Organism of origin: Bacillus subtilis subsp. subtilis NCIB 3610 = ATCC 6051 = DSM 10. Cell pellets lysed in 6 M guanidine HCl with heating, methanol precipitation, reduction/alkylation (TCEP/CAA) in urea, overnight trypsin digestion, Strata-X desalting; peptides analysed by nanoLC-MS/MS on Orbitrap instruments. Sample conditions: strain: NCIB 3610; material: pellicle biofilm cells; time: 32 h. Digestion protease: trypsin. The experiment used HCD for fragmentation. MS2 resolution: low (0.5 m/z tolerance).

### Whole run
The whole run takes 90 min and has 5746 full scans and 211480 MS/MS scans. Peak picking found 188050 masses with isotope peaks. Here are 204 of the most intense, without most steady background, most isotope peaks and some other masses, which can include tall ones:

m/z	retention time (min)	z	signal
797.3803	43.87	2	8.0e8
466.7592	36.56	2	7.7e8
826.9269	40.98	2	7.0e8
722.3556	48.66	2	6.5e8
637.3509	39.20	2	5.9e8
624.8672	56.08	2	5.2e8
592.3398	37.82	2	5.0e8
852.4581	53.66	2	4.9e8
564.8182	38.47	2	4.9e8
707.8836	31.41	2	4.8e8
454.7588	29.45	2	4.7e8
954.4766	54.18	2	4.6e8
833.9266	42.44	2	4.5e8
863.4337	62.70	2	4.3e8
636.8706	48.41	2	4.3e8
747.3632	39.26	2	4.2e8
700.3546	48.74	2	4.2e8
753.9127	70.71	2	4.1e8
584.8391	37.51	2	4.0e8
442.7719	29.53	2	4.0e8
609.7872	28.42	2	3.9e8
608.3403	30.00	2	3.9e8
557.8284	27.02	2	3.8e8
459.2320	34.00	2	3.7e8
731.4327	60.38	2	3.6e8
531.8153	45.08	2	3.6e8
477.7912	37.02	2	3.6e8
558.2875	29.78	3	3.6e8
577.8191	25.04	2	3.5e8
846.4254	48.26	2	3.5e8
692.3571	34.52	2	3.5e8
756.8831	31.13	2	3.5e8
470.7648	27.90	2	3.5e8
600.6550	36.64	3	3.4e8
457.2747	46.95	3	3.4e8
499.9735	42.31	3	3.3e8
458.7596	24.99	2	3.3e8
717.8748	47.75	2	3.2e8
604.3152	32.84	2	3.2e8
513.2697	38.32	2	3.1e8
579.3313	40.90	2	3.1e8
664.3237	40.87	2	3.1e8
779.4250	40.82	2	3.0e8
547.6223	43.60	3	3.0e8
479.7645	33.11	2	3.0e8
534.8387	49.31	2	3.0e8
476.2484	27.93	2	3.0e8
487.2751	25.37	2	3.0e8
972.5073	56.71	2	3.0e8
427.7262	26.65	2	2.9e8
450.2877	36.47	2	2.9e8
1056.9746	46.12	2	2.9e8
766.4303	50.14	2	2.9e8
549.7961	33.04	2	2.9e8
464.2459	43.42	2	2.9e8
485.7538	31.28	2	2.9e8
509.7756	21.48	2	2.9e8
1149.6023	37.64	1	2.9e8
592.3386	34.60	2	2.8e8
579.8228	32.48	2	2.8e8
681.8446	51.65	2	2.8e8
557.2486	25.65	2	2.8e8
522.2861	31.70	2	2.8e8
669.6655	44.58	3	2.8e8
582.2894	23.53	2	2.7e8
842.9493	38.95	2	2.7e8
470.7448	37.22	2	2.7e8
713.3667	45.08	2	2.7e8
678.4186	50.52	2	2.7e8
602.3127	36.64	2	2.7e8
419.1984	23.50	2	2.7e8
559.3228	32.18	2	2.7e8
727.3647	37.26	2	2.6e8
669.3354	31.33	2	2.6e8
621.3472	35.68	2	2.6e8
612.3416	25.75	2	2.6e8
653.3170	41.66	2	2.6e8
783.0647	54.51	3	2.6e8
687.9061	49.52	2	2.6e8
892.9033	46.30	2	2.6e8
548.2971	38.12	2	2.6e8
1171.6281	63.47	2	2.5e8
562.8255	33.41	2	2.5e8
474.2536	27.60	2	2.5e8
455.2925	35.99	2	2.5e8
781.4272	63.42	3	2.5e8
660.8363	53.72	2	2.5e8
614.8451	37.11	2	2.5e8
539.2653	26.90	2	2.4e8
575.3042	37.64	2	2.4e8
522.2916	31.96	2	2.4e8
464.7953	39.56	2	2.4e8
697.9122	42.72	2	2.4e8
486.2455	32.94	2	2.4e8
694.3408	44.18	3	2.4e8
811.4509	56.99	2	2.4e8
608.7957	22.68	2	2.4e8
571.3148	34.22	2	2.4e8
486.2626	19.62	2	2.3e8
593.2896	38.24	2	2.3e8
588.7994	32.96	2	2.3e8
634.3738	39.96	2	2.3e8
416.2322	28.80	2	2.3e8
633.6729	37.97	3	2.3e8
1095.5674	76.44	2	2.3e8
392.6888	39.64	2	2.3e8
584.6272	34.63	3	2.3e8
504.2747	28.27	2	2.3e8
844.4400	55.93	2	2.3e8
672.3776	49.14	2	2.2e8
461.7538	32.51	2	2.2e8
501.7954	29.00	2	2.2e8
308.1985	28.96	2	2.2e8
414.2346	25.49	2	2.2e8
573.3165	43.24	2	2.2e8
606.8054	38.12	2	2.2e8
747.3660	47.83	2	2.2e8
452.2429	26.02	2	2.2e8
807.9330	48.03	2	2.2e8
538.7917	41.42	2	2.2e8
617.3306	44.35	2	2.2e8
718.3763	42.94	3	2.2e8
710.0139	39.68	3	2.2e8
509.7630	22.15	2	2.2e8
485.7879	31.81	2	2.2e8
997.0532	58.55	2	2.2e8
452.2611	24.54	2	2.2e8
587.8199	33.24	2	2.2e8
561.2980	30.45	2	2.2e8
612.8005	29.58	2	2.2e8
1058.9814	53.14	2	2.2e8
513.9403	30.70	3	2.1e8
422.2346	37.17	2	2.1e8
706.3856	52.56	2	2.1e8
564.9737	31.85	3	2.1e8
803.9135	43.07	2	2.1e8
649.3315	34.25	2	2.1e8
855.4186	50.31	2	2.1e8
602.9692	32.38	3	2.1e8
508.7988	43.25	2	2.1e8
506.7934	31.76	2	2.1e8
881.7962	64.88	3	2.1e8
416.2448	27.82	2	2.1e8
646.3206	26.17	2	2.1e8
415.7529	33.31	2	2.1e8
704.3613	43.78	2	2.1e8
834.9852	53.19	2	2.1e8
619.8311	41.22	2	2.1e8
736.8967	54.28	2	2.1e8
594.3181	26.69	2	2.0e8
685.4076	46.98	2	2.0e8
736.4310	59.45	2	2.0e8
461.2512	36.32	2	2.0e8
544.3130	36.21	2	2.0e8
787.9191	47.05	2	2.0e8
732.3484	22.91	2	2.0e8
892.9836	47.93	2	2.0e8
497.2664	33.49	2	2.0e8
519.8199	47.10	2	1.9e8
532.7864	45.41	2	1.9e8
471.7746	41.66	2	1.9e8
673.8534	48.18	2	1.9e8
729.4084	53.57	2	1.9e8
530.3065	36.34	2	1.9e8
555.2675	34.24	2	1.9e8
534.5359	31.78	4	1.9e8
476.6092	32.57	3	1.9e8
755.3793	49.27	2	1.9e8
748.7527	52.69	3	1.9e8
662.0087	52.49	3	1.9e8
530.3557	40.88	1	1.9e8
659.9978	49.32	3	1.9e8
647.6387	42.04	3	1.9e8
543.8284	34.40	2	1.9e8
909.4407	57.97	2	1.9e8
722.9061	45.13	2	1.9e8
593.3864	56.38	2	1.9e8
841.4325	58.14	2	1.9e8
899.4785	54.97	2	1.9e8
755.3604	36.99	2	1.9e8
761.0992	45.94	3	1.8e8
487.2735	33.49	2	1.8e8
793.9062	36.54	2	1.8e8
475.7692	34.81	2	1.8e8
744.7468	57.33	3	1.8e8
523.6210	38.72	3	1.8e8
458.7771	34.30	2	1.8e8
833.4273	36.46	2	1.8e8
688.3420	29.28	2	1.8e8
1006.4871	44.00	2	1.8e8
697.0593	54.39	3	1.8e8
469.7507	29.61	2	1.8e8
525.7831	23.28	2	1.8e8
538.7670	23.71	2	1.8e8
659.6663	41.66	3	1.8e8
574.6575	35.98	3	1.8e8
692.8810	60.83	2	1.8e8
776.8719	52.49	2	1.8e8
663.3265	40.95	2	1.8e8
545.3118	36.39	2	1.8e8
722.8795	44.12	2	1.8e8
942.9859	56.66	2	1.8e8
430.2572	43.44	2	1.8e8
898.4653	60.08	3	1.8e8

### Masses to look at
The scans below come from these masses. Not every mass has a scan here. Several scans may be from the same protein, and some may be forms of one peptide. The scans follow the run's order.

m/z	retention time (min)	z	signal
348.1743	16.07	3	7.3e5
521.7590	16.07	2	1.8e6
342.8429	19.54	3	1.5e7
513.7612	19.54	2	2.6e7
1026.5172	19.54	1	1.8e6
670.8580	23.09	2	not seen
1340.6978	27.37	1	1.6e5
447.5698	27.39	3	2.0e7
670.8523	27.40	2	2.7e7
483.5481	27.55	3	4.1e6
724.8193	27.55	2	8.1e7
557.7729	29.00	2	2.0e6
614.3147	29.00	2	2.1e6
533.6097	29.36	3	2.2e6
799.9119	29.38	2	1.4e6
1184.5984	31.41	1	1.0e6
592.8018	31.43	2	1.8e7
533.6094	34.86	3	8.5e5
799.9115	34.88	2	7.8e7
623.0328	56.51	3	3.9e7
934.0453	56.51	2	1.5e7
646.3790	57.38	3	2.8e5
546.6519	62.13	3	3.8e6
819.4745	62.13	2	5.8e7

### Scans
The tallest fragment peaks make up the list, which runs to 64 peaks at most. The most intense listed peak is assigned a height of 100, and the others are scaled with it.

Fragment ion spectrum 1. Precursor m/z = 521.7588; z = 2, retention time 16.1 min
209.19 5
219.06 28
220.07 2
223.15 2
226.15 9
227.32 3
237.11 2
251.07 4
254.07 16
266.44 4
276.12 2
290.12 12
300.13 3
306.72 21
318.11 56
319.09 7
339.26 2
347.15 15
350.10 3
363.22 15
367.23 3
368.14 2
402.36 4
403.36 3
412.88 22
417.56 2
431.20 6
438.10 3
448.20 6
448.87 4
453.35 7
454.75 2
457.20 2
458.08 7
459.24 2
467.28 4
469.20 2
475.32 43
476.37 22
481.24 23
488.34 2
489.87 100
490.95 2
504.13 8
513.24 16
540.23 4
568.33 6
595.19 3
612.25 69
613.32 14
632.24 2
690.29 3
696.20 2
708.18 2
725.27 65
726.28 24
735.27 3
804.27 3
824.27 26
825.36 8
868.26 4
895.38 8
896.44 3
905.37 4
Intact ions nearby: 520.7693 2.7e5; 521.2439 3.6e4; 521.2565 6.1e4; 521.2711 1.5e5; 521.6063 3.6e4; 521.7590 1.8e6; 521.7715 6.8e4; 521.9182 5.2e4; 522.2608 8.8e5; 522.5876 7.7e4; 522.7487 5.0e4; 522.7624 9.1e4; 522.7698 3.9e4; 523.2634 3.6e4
Putative peptide: M[Oxidation]AVLHQGDR 99%
From: Alkanesulfonate monooxygenase (ssuD, P40402)
Fragment assignments: b2 at 219.06, y2 or a3 at 290.12, b3-H2O at 300.13, y5^2 at 306.72, b3 at 318.11, y3 at 347.15, y6^2 at 363.22, y7^2 at 412.88, b4 at 431.20, y8^2 at 448.20, y4-H2O at 457.20, y4 at 475.32, a5 at 540.23, b5 at 568.33, y5-NH3 at 595.19, y5 at 612.25, y5 13C at 613.32, y6 at 725.27, y6 13C at 726.28, b7-H2O at 735.27, y7 at 824.27, y7 13C at 825.36, y8 at 895.38, y8 13C at 896.44

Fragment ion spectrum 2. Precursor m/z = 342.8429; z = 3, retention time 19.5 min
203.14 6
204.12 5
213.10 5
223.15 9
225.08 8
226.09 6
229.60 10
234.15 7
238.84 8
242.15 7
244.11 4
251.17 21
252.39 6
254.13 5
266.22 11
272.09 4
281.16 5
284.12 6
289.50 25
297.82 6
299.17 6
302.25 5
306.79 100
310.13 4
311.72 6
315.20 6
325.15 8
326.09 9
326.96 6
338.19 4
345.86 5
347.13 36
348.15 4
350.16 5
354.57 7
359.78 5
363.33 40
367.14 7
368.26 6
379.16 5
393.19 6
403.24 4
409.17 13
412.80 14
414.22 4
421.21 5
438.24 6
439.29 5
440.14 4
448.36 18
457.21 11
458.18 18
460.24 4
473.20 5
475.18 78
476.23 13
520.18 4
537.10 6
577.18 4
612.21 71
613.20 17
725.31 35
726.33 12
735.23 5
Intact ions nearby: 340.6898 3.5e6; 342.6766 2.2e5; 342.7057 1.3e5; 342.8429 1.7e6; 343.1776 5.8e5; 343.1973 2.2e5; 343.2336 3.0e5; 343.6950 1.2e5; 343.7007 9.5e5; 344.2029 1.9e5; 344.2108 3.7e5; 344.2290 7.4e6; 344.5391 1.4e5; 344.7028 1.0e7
Compared with scan 1, this peptide measures about 16.00 Da lighter. The peaks in common include scan 1's y3, y4, y5, y5^2, y6, y6^2, y7^2 and y8^2. Shifted by that mass: that scan's b2 to 203.14, b3 to 302.25.
Putative peptide: MAVLHQGDR 99%
From: Alkanesulfonate monooxygenase (ssuD, P40402)
Fragment assignments: b2 at 203.14, b3 at 302.25, y5^2 at 306.79, y3 at 347.13, y6^2 at 363.33, y7^2 at 412.80, y8^2 at 448.36, y4-H2O at 457.21, y4-NH3 at 458.18, y4 at 475.18, y4 13C at 476.23, y5 at 612.21, y5 13C at 613.20, y6 at 725.31, y6 13C at 726.33

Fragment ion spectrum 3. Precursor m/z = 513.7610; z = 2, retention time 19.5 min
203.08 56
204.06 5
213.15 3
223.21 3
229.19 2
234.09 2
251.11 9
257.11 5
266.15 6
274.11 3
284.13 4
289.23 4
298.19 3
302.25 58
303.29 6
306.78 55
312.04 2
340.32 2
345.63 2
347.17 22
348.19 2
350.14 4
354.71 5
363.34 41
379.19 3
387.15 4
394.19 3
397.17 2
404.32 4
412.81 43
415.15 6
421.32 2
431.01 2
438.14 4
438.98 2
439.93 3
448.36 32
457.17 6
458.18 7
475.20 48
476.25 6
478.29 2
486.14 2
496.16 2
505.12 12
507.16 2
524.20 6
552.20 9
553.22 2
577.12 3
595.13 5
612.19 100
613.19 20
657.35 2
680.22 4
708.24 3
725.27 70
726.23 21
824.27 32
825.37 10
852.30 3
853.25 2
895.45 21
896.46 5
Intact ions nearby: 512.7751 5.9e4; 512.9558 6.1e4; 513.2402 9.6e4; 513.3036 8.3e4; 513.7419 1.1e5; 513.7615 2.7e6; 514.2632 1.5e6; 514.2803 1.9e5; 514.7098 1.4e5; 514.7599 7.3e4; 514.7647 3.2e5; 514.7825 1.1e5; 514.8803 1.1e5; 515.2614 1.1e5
Same neutral mass as scan 2, at another charge and at about the same time. Recurring here: scan 2's y3, y4, y5, y5^2, y6, y6^2, y7^2 and y8^2.
Putative peptide: MAVLHQGDR 99%
From: Alkanesulfonate monooxygenase (ssuD, P40402)
Fragment assignments: b2 at 203.08, a3 at 274.11, b3-H2O at 284.13, b3 at 302.25, y5^2 at 306.78, y3 at 347.17, y6^2 at 363.34, a4 at 387.15, b4-H2O at 397.17, y7^2 at 412.81, b4 at 415.15, y8^2 at 448.36, y4-H2O at 457.17, y4-NH3 at 458.18, y4 at 475.20, y4 13C at 476.25, a5 at 524.20, b5 at 552.20, b5 13C at 553.22, y5 at 612.19, y5 13C at 613.19, b6 at 680.22, y6-NH3 at 708.24, y6 at 725.27, y6 13C at 726.23, y7 at 824.27, y7 13C at 825.37, b8 at 852.30, b8 13C at 853.25, y8 at 895.45, y8 13C at 896.46

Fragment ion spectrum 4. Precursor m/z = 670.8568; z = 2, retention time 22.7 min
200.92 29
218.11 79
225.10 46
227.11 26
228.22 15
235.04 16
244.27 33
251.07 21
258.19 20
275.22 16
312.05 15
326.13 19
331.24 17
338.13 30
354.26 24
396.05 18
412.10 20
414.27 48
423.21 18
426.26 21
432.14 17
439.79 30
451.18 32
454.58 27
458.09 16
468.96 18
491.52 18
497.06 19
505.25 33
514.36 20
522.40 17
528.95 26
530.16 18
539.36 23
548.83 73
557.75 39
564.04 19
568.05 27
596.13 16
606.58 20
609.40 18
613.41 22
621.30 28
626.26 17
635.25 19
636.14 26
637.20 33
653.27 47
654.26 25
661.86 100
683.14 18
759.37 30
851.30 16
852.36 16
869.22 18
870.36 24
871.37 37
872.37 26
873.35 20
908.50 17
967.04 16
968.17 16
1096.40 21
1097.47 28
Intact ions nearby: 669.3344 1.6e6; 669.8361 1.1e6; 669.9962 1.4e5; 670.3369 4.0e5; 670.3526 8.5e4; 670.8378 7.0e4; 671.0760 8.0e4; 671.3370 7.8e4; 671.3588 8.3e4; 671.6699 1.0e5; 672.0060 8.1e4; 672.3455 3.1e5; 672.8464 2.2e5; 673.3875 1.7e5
Putative peptide: LISHLDDDTIAK 98%
From: Alkanesulfonate monooxygenase (ssuD, P40402)
Fragment assignments: y2 at 218.11, b2 at 227.11, y3 at 331.24, a4 at 423.21, y4 at 432.14, b4 at 451.18, y9^2 at 514.36, y10^2 at 557.75, p-H2O^2 at 661.86, y10-NH3 at 1097.47

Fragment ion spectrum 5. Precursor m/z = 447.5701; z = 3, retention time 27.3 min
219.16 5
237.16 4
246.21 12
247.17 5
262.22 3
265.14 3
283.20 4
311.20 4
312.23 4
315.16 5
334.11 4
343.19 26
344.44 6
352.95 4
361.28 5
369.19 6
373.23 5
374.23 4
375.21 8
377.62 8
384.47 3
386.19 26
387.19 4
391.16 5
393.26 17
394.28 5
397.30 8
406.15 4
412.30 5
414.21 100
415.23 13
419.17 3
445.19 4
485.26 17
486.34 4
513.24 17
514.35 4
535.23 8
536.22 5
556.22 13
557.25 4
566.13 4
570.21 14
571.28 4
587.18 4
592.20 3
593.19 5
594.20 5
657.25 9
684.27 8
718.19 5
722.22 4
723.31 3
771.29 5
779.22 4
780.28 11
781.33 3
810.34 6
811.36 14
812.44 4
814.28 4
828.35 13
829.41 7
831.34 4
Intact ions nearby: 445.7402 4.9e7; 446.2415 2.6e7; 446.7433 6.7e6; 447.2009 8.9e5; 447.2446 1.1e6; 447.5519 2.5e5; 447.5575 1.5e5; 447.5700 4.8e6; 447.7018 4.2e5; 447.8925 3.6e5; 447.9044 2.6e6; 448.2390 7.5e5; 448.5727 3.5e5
Putative peptide: RGEAVGNTYFVK 99%
From: Alkanesulfonate monooxygenase (ssuD, P40402)
Fragment assignments: y2 at 246.21, a3 at 315.16, b3 at 343.19, y3-H2O at 375.21, y6-NH3^2 or y6-H2O^2 at 377.62, y6^2 or a4 at 386.19, y3 or b8^2 at 393.26, b4 at 414.21, b4 13C at 415.23, a5 at 485.26, b5 at 513.24, b5 13C at 514.35, y4 at 556.22, y4 13C at 557.25, b6 at 570.21, b6 13C at 571.28, y5 at 657.25, b7 at 684.27, y6 at 771.29, y7-NH3 at 811.36, y7-NH3 13C at 812.44, y7 at 828.35, y7 13C at 829.41

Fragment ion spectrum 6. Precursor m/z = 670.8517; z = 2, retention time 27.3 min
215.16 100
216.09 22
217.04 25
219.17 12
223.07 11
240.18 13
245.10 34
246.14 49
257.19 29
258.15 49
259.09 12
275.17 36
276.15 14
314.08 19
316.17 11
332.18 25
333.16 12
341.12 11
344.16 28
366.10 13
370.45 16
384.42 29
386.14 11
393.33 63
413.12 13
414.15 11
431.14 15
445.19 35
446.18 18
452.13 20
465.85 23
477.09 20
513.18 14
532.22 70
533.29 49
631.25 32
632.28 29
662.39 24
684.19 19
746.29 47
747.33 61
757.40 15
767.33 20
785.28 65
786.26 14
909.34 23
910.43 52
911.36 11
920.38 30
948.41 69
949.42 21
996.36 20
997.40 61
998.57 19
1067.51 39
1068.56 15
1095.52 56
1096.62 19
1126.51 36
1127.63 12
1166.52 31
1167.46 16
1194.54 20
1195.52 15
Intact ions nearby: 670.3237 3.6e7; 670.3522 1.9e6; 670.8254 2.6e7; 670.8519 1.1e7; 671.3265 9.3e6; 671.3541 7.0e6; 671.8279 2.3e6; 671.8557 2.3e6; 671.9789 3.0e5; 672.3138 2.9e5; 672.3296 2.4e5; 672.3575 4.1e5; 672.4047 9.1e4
The same neutral mass as scan 5, at another charge and at about the same time. Recurring here: that scan's b4, b5, b7 and y2.
Putative peptide: RGEAVGNTYFVK 99%
From: Alkanesulfonate monooxygenase (ssuD, P40402)
Fragment assignments: y2 at 246.14, a4 or y6^2 at 386.14, y3 or b8^2 at 393.33, b4 at 414.15, b5 at 513.18, b7 at 684.19, a8 at 757.40, b8-H2O at 767.33, b8 at 785.28, b8 13C at 786.26, b9 at 948.41, b9 13C at 949.42, b10 at 1095.52, b10 13C at 1096.62, b11 at 1194.54, b11 13C at 1195.52

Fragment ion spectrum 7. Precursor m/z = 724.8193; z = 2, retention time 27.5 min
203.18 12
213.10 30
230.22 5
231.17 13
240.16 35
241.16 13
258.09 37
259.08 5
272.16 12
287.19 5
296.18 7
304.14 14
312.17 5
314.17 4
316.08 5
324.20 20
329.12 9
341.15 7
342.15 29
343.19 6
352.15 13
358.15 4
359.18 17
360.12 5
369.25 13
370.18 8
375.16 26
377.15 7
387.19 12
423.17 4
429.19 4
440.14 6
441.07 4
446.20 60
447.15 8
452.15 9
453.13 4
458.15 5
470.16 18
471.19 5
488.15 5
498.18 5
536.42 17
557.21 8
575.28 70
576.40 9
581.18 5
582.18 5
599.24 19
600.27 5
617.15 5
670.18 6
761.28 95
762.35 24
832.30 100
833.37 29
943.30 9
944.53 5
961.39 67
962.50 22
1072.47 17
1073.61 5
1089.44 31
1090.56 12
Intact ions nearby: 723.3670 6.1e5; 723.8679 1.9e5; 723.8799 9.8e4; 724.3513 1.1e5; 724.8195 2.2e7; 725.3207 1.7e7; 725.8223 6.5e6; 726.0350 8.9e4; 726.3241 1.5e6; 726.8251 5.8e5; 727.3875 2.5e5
Putative peptide: ETEQEAWEAAER 99%
From: Alkanesulfonate monooxygenase (ssuD, P40402)
Fragment assignments: a2 at 203.18, b2-H2O at 213.10, b2 at 231.17, y2-NH3 at 287.19, y2 at 304.14, b3-H2O at 342.15, y3-NH3 at 358.15, b3 at 360.12, y3 at 375.16, y4-NH3 at 429.19, y4 at 446.20, y4 13C at 447.15, b4-H2O at 470.16, b4 at 488.15, y9-H2O^2 at 536.42, y5-H2O at 557.21, y5 at 575.28, y5 13C at 576.40, b5-H2O at 599.24, b5 at 617.15, b6-H2O at 670.18, y6 at 761.28, y6 13C at 762.35, y7 at 832.30, y7 13C at 833.37, y8-H2O at 943.30, y8 at 961.39, y8 13C at 962.50, y9-NH3 at 1072.47, y9-NH3 13C at 1073.61, y9 at 1089.44, y9 13C at 1090.56

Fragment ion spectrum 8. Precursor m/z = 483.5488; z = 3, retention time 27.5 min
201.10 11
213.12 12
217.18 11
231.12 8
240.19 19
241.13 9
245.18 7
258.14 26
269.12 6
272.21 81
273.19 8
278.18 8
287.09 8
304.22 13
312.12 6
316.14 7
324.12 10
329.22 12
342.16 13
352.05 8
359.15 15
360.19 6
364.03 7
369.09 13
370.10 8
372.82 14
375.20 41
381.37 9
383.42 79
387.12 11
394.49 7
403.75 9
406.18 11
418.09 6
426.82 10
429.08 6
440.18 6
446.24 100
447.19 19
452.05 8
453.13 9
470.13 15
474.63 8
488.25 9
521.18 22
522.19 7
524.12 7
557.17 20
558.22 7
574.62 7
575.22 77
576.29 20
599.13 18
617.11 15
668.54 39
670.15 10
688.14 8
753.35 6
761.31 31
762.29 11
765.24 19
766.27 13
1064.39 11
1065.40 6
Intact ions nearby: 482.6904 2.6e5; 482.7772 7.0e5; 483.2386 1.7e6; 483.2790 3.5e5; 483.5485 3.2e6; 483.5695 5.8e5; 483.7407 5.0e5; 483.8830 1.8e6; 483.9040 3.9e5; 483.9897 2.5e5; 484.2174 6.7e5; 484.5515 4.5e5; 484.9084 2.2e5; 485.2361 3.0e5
Same neutral mass as scan 7, in a different charge state and at about the same time. Shared peaks include scan 7's b2, b4, b5, y2, y3, y4, y5 and y6.
Putative peptide: ETEQEAWEAAER 99%
From: Alkanesulfonate monooxygenase (ssuD, P40402)
Fragment assignments: b2-H2O at 213.12, b2 at 231.12, y2-NH3 at 287.09, y2 at 304.22, b3-H2O at 342.16, y3 at 375.20, y6^2 at 381.37, y4 at 446.24, y4 13C at 447.19, b4-H2O at 470.13, b4 at 488.25, y5 at 575.22, y5 13C at 576.29, b5-H2O at 599.13, b5 at 617.11, b6 at 688.14, y6 at 761.31, y6 13C at 762.29

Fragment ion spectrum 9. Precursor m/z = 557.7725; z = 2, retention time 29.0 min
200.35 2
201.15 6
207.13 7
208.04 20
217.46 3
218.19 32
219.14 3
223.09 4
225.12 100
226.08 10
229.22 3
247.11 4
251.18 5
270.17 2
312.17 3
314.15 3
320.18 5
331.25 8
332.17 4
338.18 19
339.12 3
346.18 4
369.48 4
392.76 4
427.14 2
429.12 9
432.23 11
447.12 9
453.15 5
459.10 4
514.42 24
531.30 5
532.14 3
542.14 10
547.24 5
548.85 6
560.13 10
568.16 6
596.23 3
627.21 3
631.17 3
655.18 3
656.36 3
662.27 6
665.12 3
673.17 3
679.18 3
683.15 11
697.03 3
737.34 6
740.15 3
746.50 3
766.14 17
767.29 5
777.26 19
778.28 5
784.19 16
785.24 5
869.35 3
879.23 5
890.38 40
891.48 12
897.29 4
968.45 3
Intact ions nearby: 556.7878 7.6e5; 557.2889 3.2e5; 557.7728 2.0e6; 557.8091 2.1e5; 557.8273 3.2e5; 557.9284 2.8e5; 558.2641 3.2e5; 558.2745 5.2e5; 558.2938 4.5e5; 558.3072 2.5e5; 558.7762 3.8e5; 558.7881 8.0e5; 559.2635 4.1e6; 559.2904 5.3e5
Against scan 4, the neutral mass is about 226.17 Da lighter. The peaks in common include that scan's y2, y3, y4 and y9^2. Moved by the same mass: scan 4's b4 to 225.12 (b2 here).
Putative peptide: SHLDDDTIAK 99%
From: Alkanesulfonate monooxygenase (ssuD, P40402)
Fragment assignments: y2-NH3 at 201.15, b2-H2O at 207.13, y2 at 218.19, b2 at 225.12, y3-NH3 at 314.15, b3-H2O at 320.18, y3 at 331.25, b3 at 338.18, y4 at 432.23, b4 at 453.15, y9^2 at 514.42, y5 at 547.24, b5 at 568.16, y6 at 662.27, b6-H2O at 665.12, b6 at 683.15, b7-H2O at 766.14, b7-H2O 13C at 767.29, y7 at 777.26, y7 13C at 778.28, b7 at 784.19, b7 13C at 785.24, b8-H2O at 879.23, y8 at 890.38, y8 13C at 891.48, b8 at 897.29, b9 at 968.45

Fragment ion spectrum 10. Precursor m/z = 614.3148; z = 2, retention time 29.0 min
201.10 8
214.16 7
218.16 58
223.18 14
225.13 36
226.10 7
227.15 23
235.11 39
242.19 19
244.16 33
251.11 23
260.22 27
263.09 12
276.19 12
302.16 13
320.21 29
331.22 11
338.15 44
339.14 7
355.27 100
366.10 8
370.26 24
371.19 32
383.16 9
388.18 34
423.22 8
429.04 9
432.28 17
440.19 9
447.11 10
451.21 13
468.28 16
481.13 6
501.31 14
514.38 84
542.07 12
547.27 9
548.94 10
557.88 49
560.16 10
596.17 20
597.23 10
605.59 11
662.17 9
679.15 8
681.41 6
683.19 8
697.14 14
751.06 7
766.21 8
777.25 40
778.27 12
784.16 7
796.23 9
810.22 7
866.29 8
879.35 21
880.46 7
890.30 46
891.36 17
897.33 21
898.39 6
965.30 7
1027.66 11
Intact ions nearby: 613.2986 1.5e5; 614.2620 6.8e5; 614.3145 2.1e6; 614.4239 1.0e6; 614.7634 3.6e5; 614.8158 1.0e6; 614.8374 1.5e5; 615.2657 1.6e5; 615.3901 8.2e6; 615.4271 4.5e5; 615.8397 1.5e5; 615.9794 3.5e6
Compared with scan 4, this peptide measures about 113.08 Da lighter. Recurring here: scan 4's y2, y3, y4, y9^2 and y10^2. Moved by the same mass: scan 4's b4 to 338.15 (b3 here).
Putative peptide: ISHLDDDTIAK 99%
From: Alkanesulfonate monooxygenase (ssuD, P40402)
Fragment assignments: b2 at 201.10, y2 at 218.16, b3-H2O at 320.21, y3 at 331.22, b3 at 338.15, a4 at 423.22, y4 at 432.28, b4 at 451.21, y9^2 at 514.38, y5 at 547.27, y10^2 at 557.88, y6 at 662.17, b6 at 681.41, y7 at 777.25, b7 at 796.23, b8-H2O at 879.35, b8-H2O 13C at 880.46, y8 at 890.30, y8 13C at 891.36, b8 at 897.33, b8 13C at 898.39

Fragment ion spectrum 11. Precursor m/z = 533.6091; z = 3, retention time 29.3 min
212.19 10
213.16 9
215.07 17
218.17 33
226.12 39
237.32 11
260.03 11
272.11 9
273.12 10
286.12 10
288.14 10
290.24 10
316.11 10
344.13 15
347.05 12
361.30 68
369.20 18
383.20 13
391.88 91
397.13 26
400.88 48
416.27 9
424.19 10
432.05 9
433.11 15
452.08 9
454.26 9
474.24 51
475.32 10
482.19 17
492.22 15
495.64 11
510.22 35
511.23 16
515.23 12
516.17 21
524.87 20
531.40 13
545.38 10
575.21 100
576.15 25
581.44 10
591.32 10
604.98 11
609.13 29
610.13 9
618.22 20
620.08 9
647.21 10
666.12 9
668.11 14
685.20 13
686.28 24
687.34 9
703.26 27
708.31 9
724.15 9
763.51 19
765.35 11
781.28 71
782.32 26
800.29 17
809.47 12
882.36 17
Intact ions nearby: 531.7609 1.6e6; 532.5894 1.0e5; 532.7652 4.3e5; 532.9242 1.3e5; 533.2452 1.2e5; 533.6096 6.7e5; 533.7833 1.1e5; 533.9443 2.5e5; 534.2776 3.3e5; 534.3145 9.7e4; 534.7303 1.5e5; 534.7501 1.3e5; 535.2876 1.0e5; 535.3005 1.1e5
Putative peptide: GGAGTALVGDPQTIADR 90%
From: Alkanesulfonate monooxygenase (ssuD, P40402)
Fragment assignments: a4 at 215.07, a5 at 316.11, b6-H2O at 397.13, y7^2 at 400.88, y4 at 474.24, y4 13C at 475.32, b7-H2O at 510.22, b7-H2O 13C at 511.23, y5 at 575.21, y5 13C at 576.15, y6-NH3 at 686.28, y6-NH3 13C at 687.34, y6 at 703.26, b10-H2O at 781.28, y7 at 800.29

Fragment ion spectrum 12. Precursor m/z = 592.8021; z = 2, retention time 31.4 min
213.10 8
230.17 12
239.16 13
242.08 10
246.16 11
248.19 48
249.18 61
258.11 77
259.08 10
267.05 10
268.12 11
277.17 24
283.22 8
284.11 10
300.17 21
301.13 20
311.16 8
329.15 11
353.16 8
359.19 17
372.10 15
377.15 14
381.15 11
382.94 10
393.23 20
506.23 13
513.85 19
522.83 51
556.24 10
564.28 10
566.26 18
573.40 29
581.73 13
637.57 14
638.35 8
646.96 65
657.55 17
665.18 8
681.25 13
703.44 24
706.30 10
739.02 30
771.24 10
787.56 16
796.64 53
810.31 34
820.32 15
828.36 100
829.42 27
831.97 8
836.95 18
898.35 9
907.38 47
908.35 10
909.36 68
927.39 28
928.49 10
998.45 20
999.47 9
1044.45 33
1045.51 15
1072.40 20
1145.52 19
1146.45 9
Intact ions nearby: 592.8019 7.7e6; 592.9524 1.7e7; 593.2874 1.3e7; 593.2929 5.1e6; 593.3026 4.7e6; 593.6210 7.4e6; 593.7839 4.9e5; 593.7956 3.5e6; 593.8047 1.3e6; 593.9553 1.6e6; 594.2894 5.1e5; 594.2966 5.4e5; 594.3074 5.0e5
Against scan 5, this peptide measures about 156.10 Da lighter. The peaks in common include that scan's y2, y4, y6 and y7. Moved by the same mass: that scan's b4 to 258.11 (b3 here).
Putative peptide: GEAVGNTYFVK 99%
From: Alkanesulfonate monooxygenase (ssuD, P40402)
Fragment assignments: y2 at 246.16, b3 at 258.11, a4 or y5^2 at 329.15, y3 at 393.23, y4 at 556.24, y10^2 at 564.28, y6 at 771.24, y7 at 828.36, y7 13C at 829.42, y8 at 927.39, y8 13C at 928.49, y9 at 998.45, y9 13C at 999.47

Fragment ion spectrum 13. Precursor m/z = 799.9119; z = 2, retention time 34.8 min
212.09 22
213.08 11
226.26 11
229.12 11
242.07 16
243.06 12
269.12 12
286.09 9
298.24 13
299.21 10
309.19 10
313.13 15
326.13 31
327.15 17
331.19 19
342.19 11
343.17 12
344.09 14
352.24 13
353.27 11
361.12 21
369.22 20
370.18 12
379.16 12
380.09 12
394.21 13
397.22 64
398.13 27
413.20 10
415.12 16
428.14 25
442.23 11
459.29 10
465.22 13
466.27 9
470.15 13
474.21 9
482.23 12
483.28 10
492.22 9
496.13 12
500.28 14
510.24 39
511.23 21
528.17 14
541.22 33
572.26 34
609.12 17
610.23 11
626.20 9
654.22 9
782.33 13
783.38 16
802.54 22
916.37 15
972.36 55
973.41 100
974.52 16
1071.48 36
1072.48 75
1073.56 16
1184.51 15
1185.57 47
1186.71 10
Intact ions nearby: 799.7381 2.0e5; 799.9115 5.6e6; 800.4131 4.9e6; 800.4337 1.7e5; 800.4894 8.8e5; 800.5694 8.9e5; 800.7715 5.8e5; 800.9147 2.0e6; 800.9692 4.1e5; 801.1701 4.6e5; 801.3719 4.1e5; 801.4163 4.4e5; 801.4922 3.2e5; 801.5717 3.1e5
Putative peptide: GGAGTALVGDPQTIADR 90%
From: Alkanesulfonate monooxygenase (ssuD, P40402)
Fragment assignments: b5-H2O at 326.13, y3-H2O at 343.17, b5 at 344.09, y3 at 361.12, b6-H2O at 397.22, b6 at 415.12, y4 at 474.21, a7 at 500.28, b7-H2O at 510.24, b7 at 528.17, y7-NH3 at 783.38, y9 at 972.36, y10 at 1071.48, y11 at 1184.51

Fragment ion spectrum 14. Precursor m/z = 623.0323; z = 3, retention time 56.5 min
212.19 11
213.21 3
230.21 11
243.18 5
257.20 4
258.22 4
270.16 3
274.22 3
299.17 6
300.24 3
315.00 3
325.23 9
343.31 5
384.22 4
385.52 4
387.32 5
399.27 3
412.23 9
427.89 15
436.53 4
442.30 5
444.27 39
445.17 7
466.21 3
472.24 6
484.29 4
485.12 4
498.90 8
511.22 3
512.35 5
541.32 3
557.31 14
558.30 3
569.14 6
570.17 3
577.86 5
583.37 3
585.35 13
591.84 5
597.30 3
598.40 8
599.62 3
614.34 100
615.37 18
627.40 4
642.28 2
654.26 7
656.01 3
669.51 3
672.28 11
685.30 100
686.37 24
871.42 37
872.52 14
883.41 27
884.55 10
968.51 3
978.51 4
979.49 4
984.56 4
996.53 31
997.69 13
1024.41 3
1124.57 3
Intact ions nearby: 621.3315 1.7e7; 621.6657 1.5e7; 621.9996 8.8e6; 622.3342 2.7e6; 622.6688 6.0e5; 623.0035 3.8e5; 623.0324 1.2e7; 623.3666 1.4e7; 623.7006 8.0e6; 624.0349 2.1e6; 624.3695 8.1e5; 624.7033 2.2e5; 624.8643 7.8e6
Putative peptide: TKLEISPNLWAGIGLVR 99%
From: Alkanesulfonate monooxygenase (ssuD, P40402)
Fragment assignments: b2-H2O at 212.19, b2 at 230.21, y2 at 274.22, b3-H2O at 325.23, y3 at 387.32, y8-NH3^2 at 427.89, b8^2 at 442.30, y4 at 444.27, y4 13C at 445.17, b4 at 472.24, b9^2 at 498.90, y5 at 557.31, y5 13C at 558.30, b5 at 585.35, b10^2 at 591.84, y6-NH3 at 597.30, y11^2 at 598.40, y6 at 614.34, y6 13C at 615.37, b11^2 at 627.40, b6 at 672.28, y7 at 685.30, y7 13C at 686.37, y8 at 871.42, y8 13C at 872.52, b8 at 883.41, b8 13C at 884.55, b9-H2O at 978.51, y9 at 984.56, b9 at 996.53, b9 13C at 997.69

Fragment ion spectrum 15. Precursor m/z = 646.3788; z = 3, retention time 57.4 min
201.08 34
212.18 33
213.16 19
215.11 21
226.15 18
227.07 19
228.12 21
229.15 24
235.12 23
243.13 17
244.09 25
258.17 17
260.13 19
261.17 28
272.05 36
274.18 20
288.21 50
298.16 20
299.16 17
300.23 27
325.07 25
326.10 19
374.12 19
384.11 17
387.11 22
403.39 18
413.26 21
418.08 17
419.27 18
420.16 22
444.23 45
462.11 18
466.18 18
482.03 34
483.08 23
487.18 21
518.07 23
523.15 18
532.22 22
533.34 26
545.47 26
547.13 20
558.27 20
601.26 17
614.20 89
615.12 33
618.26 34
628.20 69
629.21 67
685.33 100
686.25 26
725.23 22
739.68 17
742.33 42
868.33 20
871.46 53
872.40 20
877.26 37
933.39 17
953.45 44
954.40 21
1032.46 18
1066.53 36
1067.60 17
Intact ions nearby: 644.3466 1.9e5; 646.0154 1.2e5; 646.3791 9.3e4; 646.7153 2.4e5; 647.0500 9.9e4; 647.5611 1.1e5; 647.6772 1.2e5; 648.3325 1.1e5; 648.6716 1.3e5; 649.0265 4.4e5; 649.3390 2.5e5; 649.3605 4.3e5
Against scan 14, the neutral mass is about 70.04 Da heavier. Shared peaks include that scan's y2, y3, y4, y6, y7 and y8. Moved by the same mass: that scan's b2 to 300.23, b6 to 742.33, b8 to 953.45, b9 to 1066.53.
Putative peptide: TK[Butyryl]LEISPNLWAGIGLVR 65%
From: Alkanesulfonate monooxygenase (ssuD, P40402), if the peptide is right
Fragment assignments: a2 or b4^2 at 272.05, y2 at 274.18, b2 at 300.23, y3 at 387.11, b3 at 413.26, b7^2 at 420.16, y4 at 444.23, y6 at 614.20, y6 13C at 615.12, y7 at 685.33, y7 13C at 686.25, b6 at 742.33, y8 at 871.46, y8 13C at 872.40, b8 at 953.45, b8 13C at 954.40, b9 at 1066.53, b9 13C at 1067.60

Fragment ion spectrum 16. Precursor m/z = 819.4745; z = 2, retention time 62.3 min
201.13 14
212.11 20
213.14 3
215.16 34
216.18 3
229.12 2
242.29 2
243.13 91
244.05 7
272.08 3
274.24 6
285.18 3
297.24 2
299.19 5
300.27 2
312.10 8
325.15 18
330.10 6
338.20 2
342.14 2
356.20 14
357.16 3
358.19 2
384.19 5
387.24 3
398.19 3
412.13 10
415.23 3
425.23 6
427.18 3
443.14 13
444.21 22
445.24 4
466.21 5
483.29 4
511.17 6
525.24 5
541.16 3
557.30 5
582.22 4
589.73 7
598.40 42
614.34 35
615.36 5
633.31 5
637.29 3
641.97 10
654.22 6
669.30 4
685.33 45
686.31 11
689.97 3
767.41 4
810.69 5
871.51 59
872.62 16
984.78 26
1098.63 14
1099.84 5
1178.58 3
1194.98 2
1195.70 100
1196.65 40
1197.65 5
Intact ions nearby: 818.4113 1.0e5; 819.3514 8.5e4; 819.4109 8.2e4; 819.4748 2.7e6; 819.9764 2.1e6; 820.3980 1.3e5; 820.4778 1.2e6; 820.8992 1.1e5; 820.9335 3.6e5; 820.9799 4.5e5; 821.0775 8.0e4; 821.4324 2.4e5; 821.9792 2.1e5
Compared with scan 14, the neutral mass is about 229.14 Da lighter. The peaks in common include that scan's y3, y4, y5, y6, y7, y8, y9 and y11^2. Shifted by that mass: scan 14's b4 to 243.13 (b2 here), b5 to 356.20 (b3 here), b6 to 443.14 (b4 here), b8 to 654.22 (b6 here), b9 to 767.41 (b7 here).
Putative peptide: LEISPNLWAGIGLVR 99%
From: Alkanesulfonate monooxygenase (ssuD, P40402)
Fragment assignments: a2 at 215.16, b2 at 243.13, y2 at 274.24, b3-H2O at 338.20, b3 at 356.20, b3 13C at 357.16, y3 at 387.24, a4 at 415.23, b4-H2O at 425.23, b4 at 443.14, y4 at 444.21, y4 13C at 445.24, y5 at 557.30, y11^2 at 598.40, y6 at 614.34, y6 13C at 615.36, b6-NH3 at 637.29, y12^2 at 641.97, b6 at 654.22, y7 at 685.33, y7 13C at 686.31, b7 at 767.41, y8 at 871.51, y8 13C at 872.62, y9 at 984.78, y10 at 1098.63, y11-NH3 at 1178.58, y11 at 1195.70, y11 13C at 1196.65

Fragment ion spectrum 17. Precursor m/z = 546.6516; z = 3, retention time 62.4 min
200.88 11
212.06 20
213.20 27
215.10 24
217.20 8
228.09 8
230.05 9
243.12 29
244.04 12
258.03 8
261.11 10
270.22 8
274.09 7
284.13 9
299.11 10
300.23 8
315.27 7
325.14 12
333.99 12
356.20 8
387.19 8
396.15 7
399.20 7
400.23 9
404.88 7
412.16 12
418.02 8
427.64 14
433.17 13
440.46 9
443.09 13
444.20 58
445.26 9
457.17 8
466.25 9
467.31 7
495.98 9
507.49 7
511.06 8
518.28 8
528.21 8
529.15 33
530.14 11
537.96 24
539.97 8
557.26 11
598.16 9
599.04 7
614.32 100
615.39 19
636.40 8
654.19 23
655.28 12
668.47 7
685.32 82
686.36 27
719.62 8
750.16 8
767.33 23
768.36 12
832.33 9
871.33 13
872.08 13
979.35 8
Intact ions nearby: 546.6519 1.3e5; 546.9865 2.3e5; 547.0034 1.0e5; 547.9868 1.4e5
Same neutral mass as scan 16, at another charge and at about the same time. The peaks in common include scan 16's b7, y2, y3, y4, y5, y6, y7 and y8.
Putative peptide: LEISPNLWAGIGLVR 99%
From: Alkanesulfonate monooxygenase (ssuD, P40402)
Fragment assignments: a2 at 215.10, b2 at 243.12, y2 at 274.09, b3 at 356.20, y3 at 387.19, b4 at 443.09, y4 at 444.20, y4 13C at 445.26, y5 at 557.26, y11^2 or b11^2 at 598.16, y6 at 614.32, y6 13C at 615.39, b6 at 654.19, b6 13C at 655.28, y7 at 685.32, y7 13C at 686.36, b7 at 767.33, b7 13C at 768.36, y8 at 871.33

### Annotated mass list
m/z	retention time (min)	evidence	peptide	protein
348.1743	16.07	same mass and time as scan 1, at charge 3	M[Oxidation]AVLHQGDR	ssuD
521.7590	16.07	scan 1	M[Oxidation]AVLHQGDR	ssuD
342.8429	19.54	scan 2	MAVLHQGDR	ssuD
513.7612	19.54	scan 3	MAVLHQGDR	ssuD
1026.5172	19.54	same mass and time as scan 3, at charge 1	MAVLHQGDR	ssuD
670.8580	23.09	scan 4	LISHLDDDTIAK	ssuD
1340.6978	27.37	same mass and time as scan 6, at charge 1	RGEAVGNTYFVK	ssuD
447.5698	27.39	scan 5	RGEAVGNTYFVK	ssuD
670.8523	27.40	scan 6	RGEAVGNTYFVK	ssuD
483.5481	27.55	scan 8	ETEQEAWEAAER	ssuD
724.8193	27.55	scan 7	ETEQEAWEAAER	ssuD
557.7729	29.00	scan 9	SHLDDDTIAK	ssuD
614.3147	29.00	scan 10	ISHLDDDTIAK	ssuD
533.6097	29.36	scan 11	GGAGTALVGDPQTIADR	ssuD
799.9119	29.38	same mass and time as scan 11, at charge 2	GGAGTALVGDPQTIADR	ssuD
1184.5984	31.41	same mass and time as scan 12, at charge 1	GEAVGNTYFVK	ssuD
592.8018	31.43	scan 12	GEAVGNTYFVK	ssuD
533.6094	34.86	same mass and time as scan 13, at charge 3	GGAGTALVGDPQTIADR	ssuD
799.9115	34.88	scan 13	GGAGTALVGDPQTIADR	ssuD
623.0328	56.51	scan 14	TKLEISPNLWAGIGLVR	ssuD
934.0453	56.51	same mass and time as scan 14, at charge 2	TKLEISPNLWAGIGLVR	ssuD
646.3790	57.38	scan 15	TK[Butyryl]LEISPNLWAGIGLVR (uncertain)	ssuD, if the peptide is right
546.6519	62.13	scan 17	LEISPNLWAGIGLVR	ssuD
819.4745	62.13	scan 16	LEISPNLWAGIGLVR	ssuD

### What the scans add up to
- Scans 1, 2, 3, 4, 5, 6, 7, 8, 9, 10, 11, 12, 13, 14, 16 and 17: 10 peptides of Alkanesulfonate monooxygenase (ssuD, P40402). These scans cover residues 232-255, 271-313 and 361-372 of its 376 residues. Scan 15 may belong here too.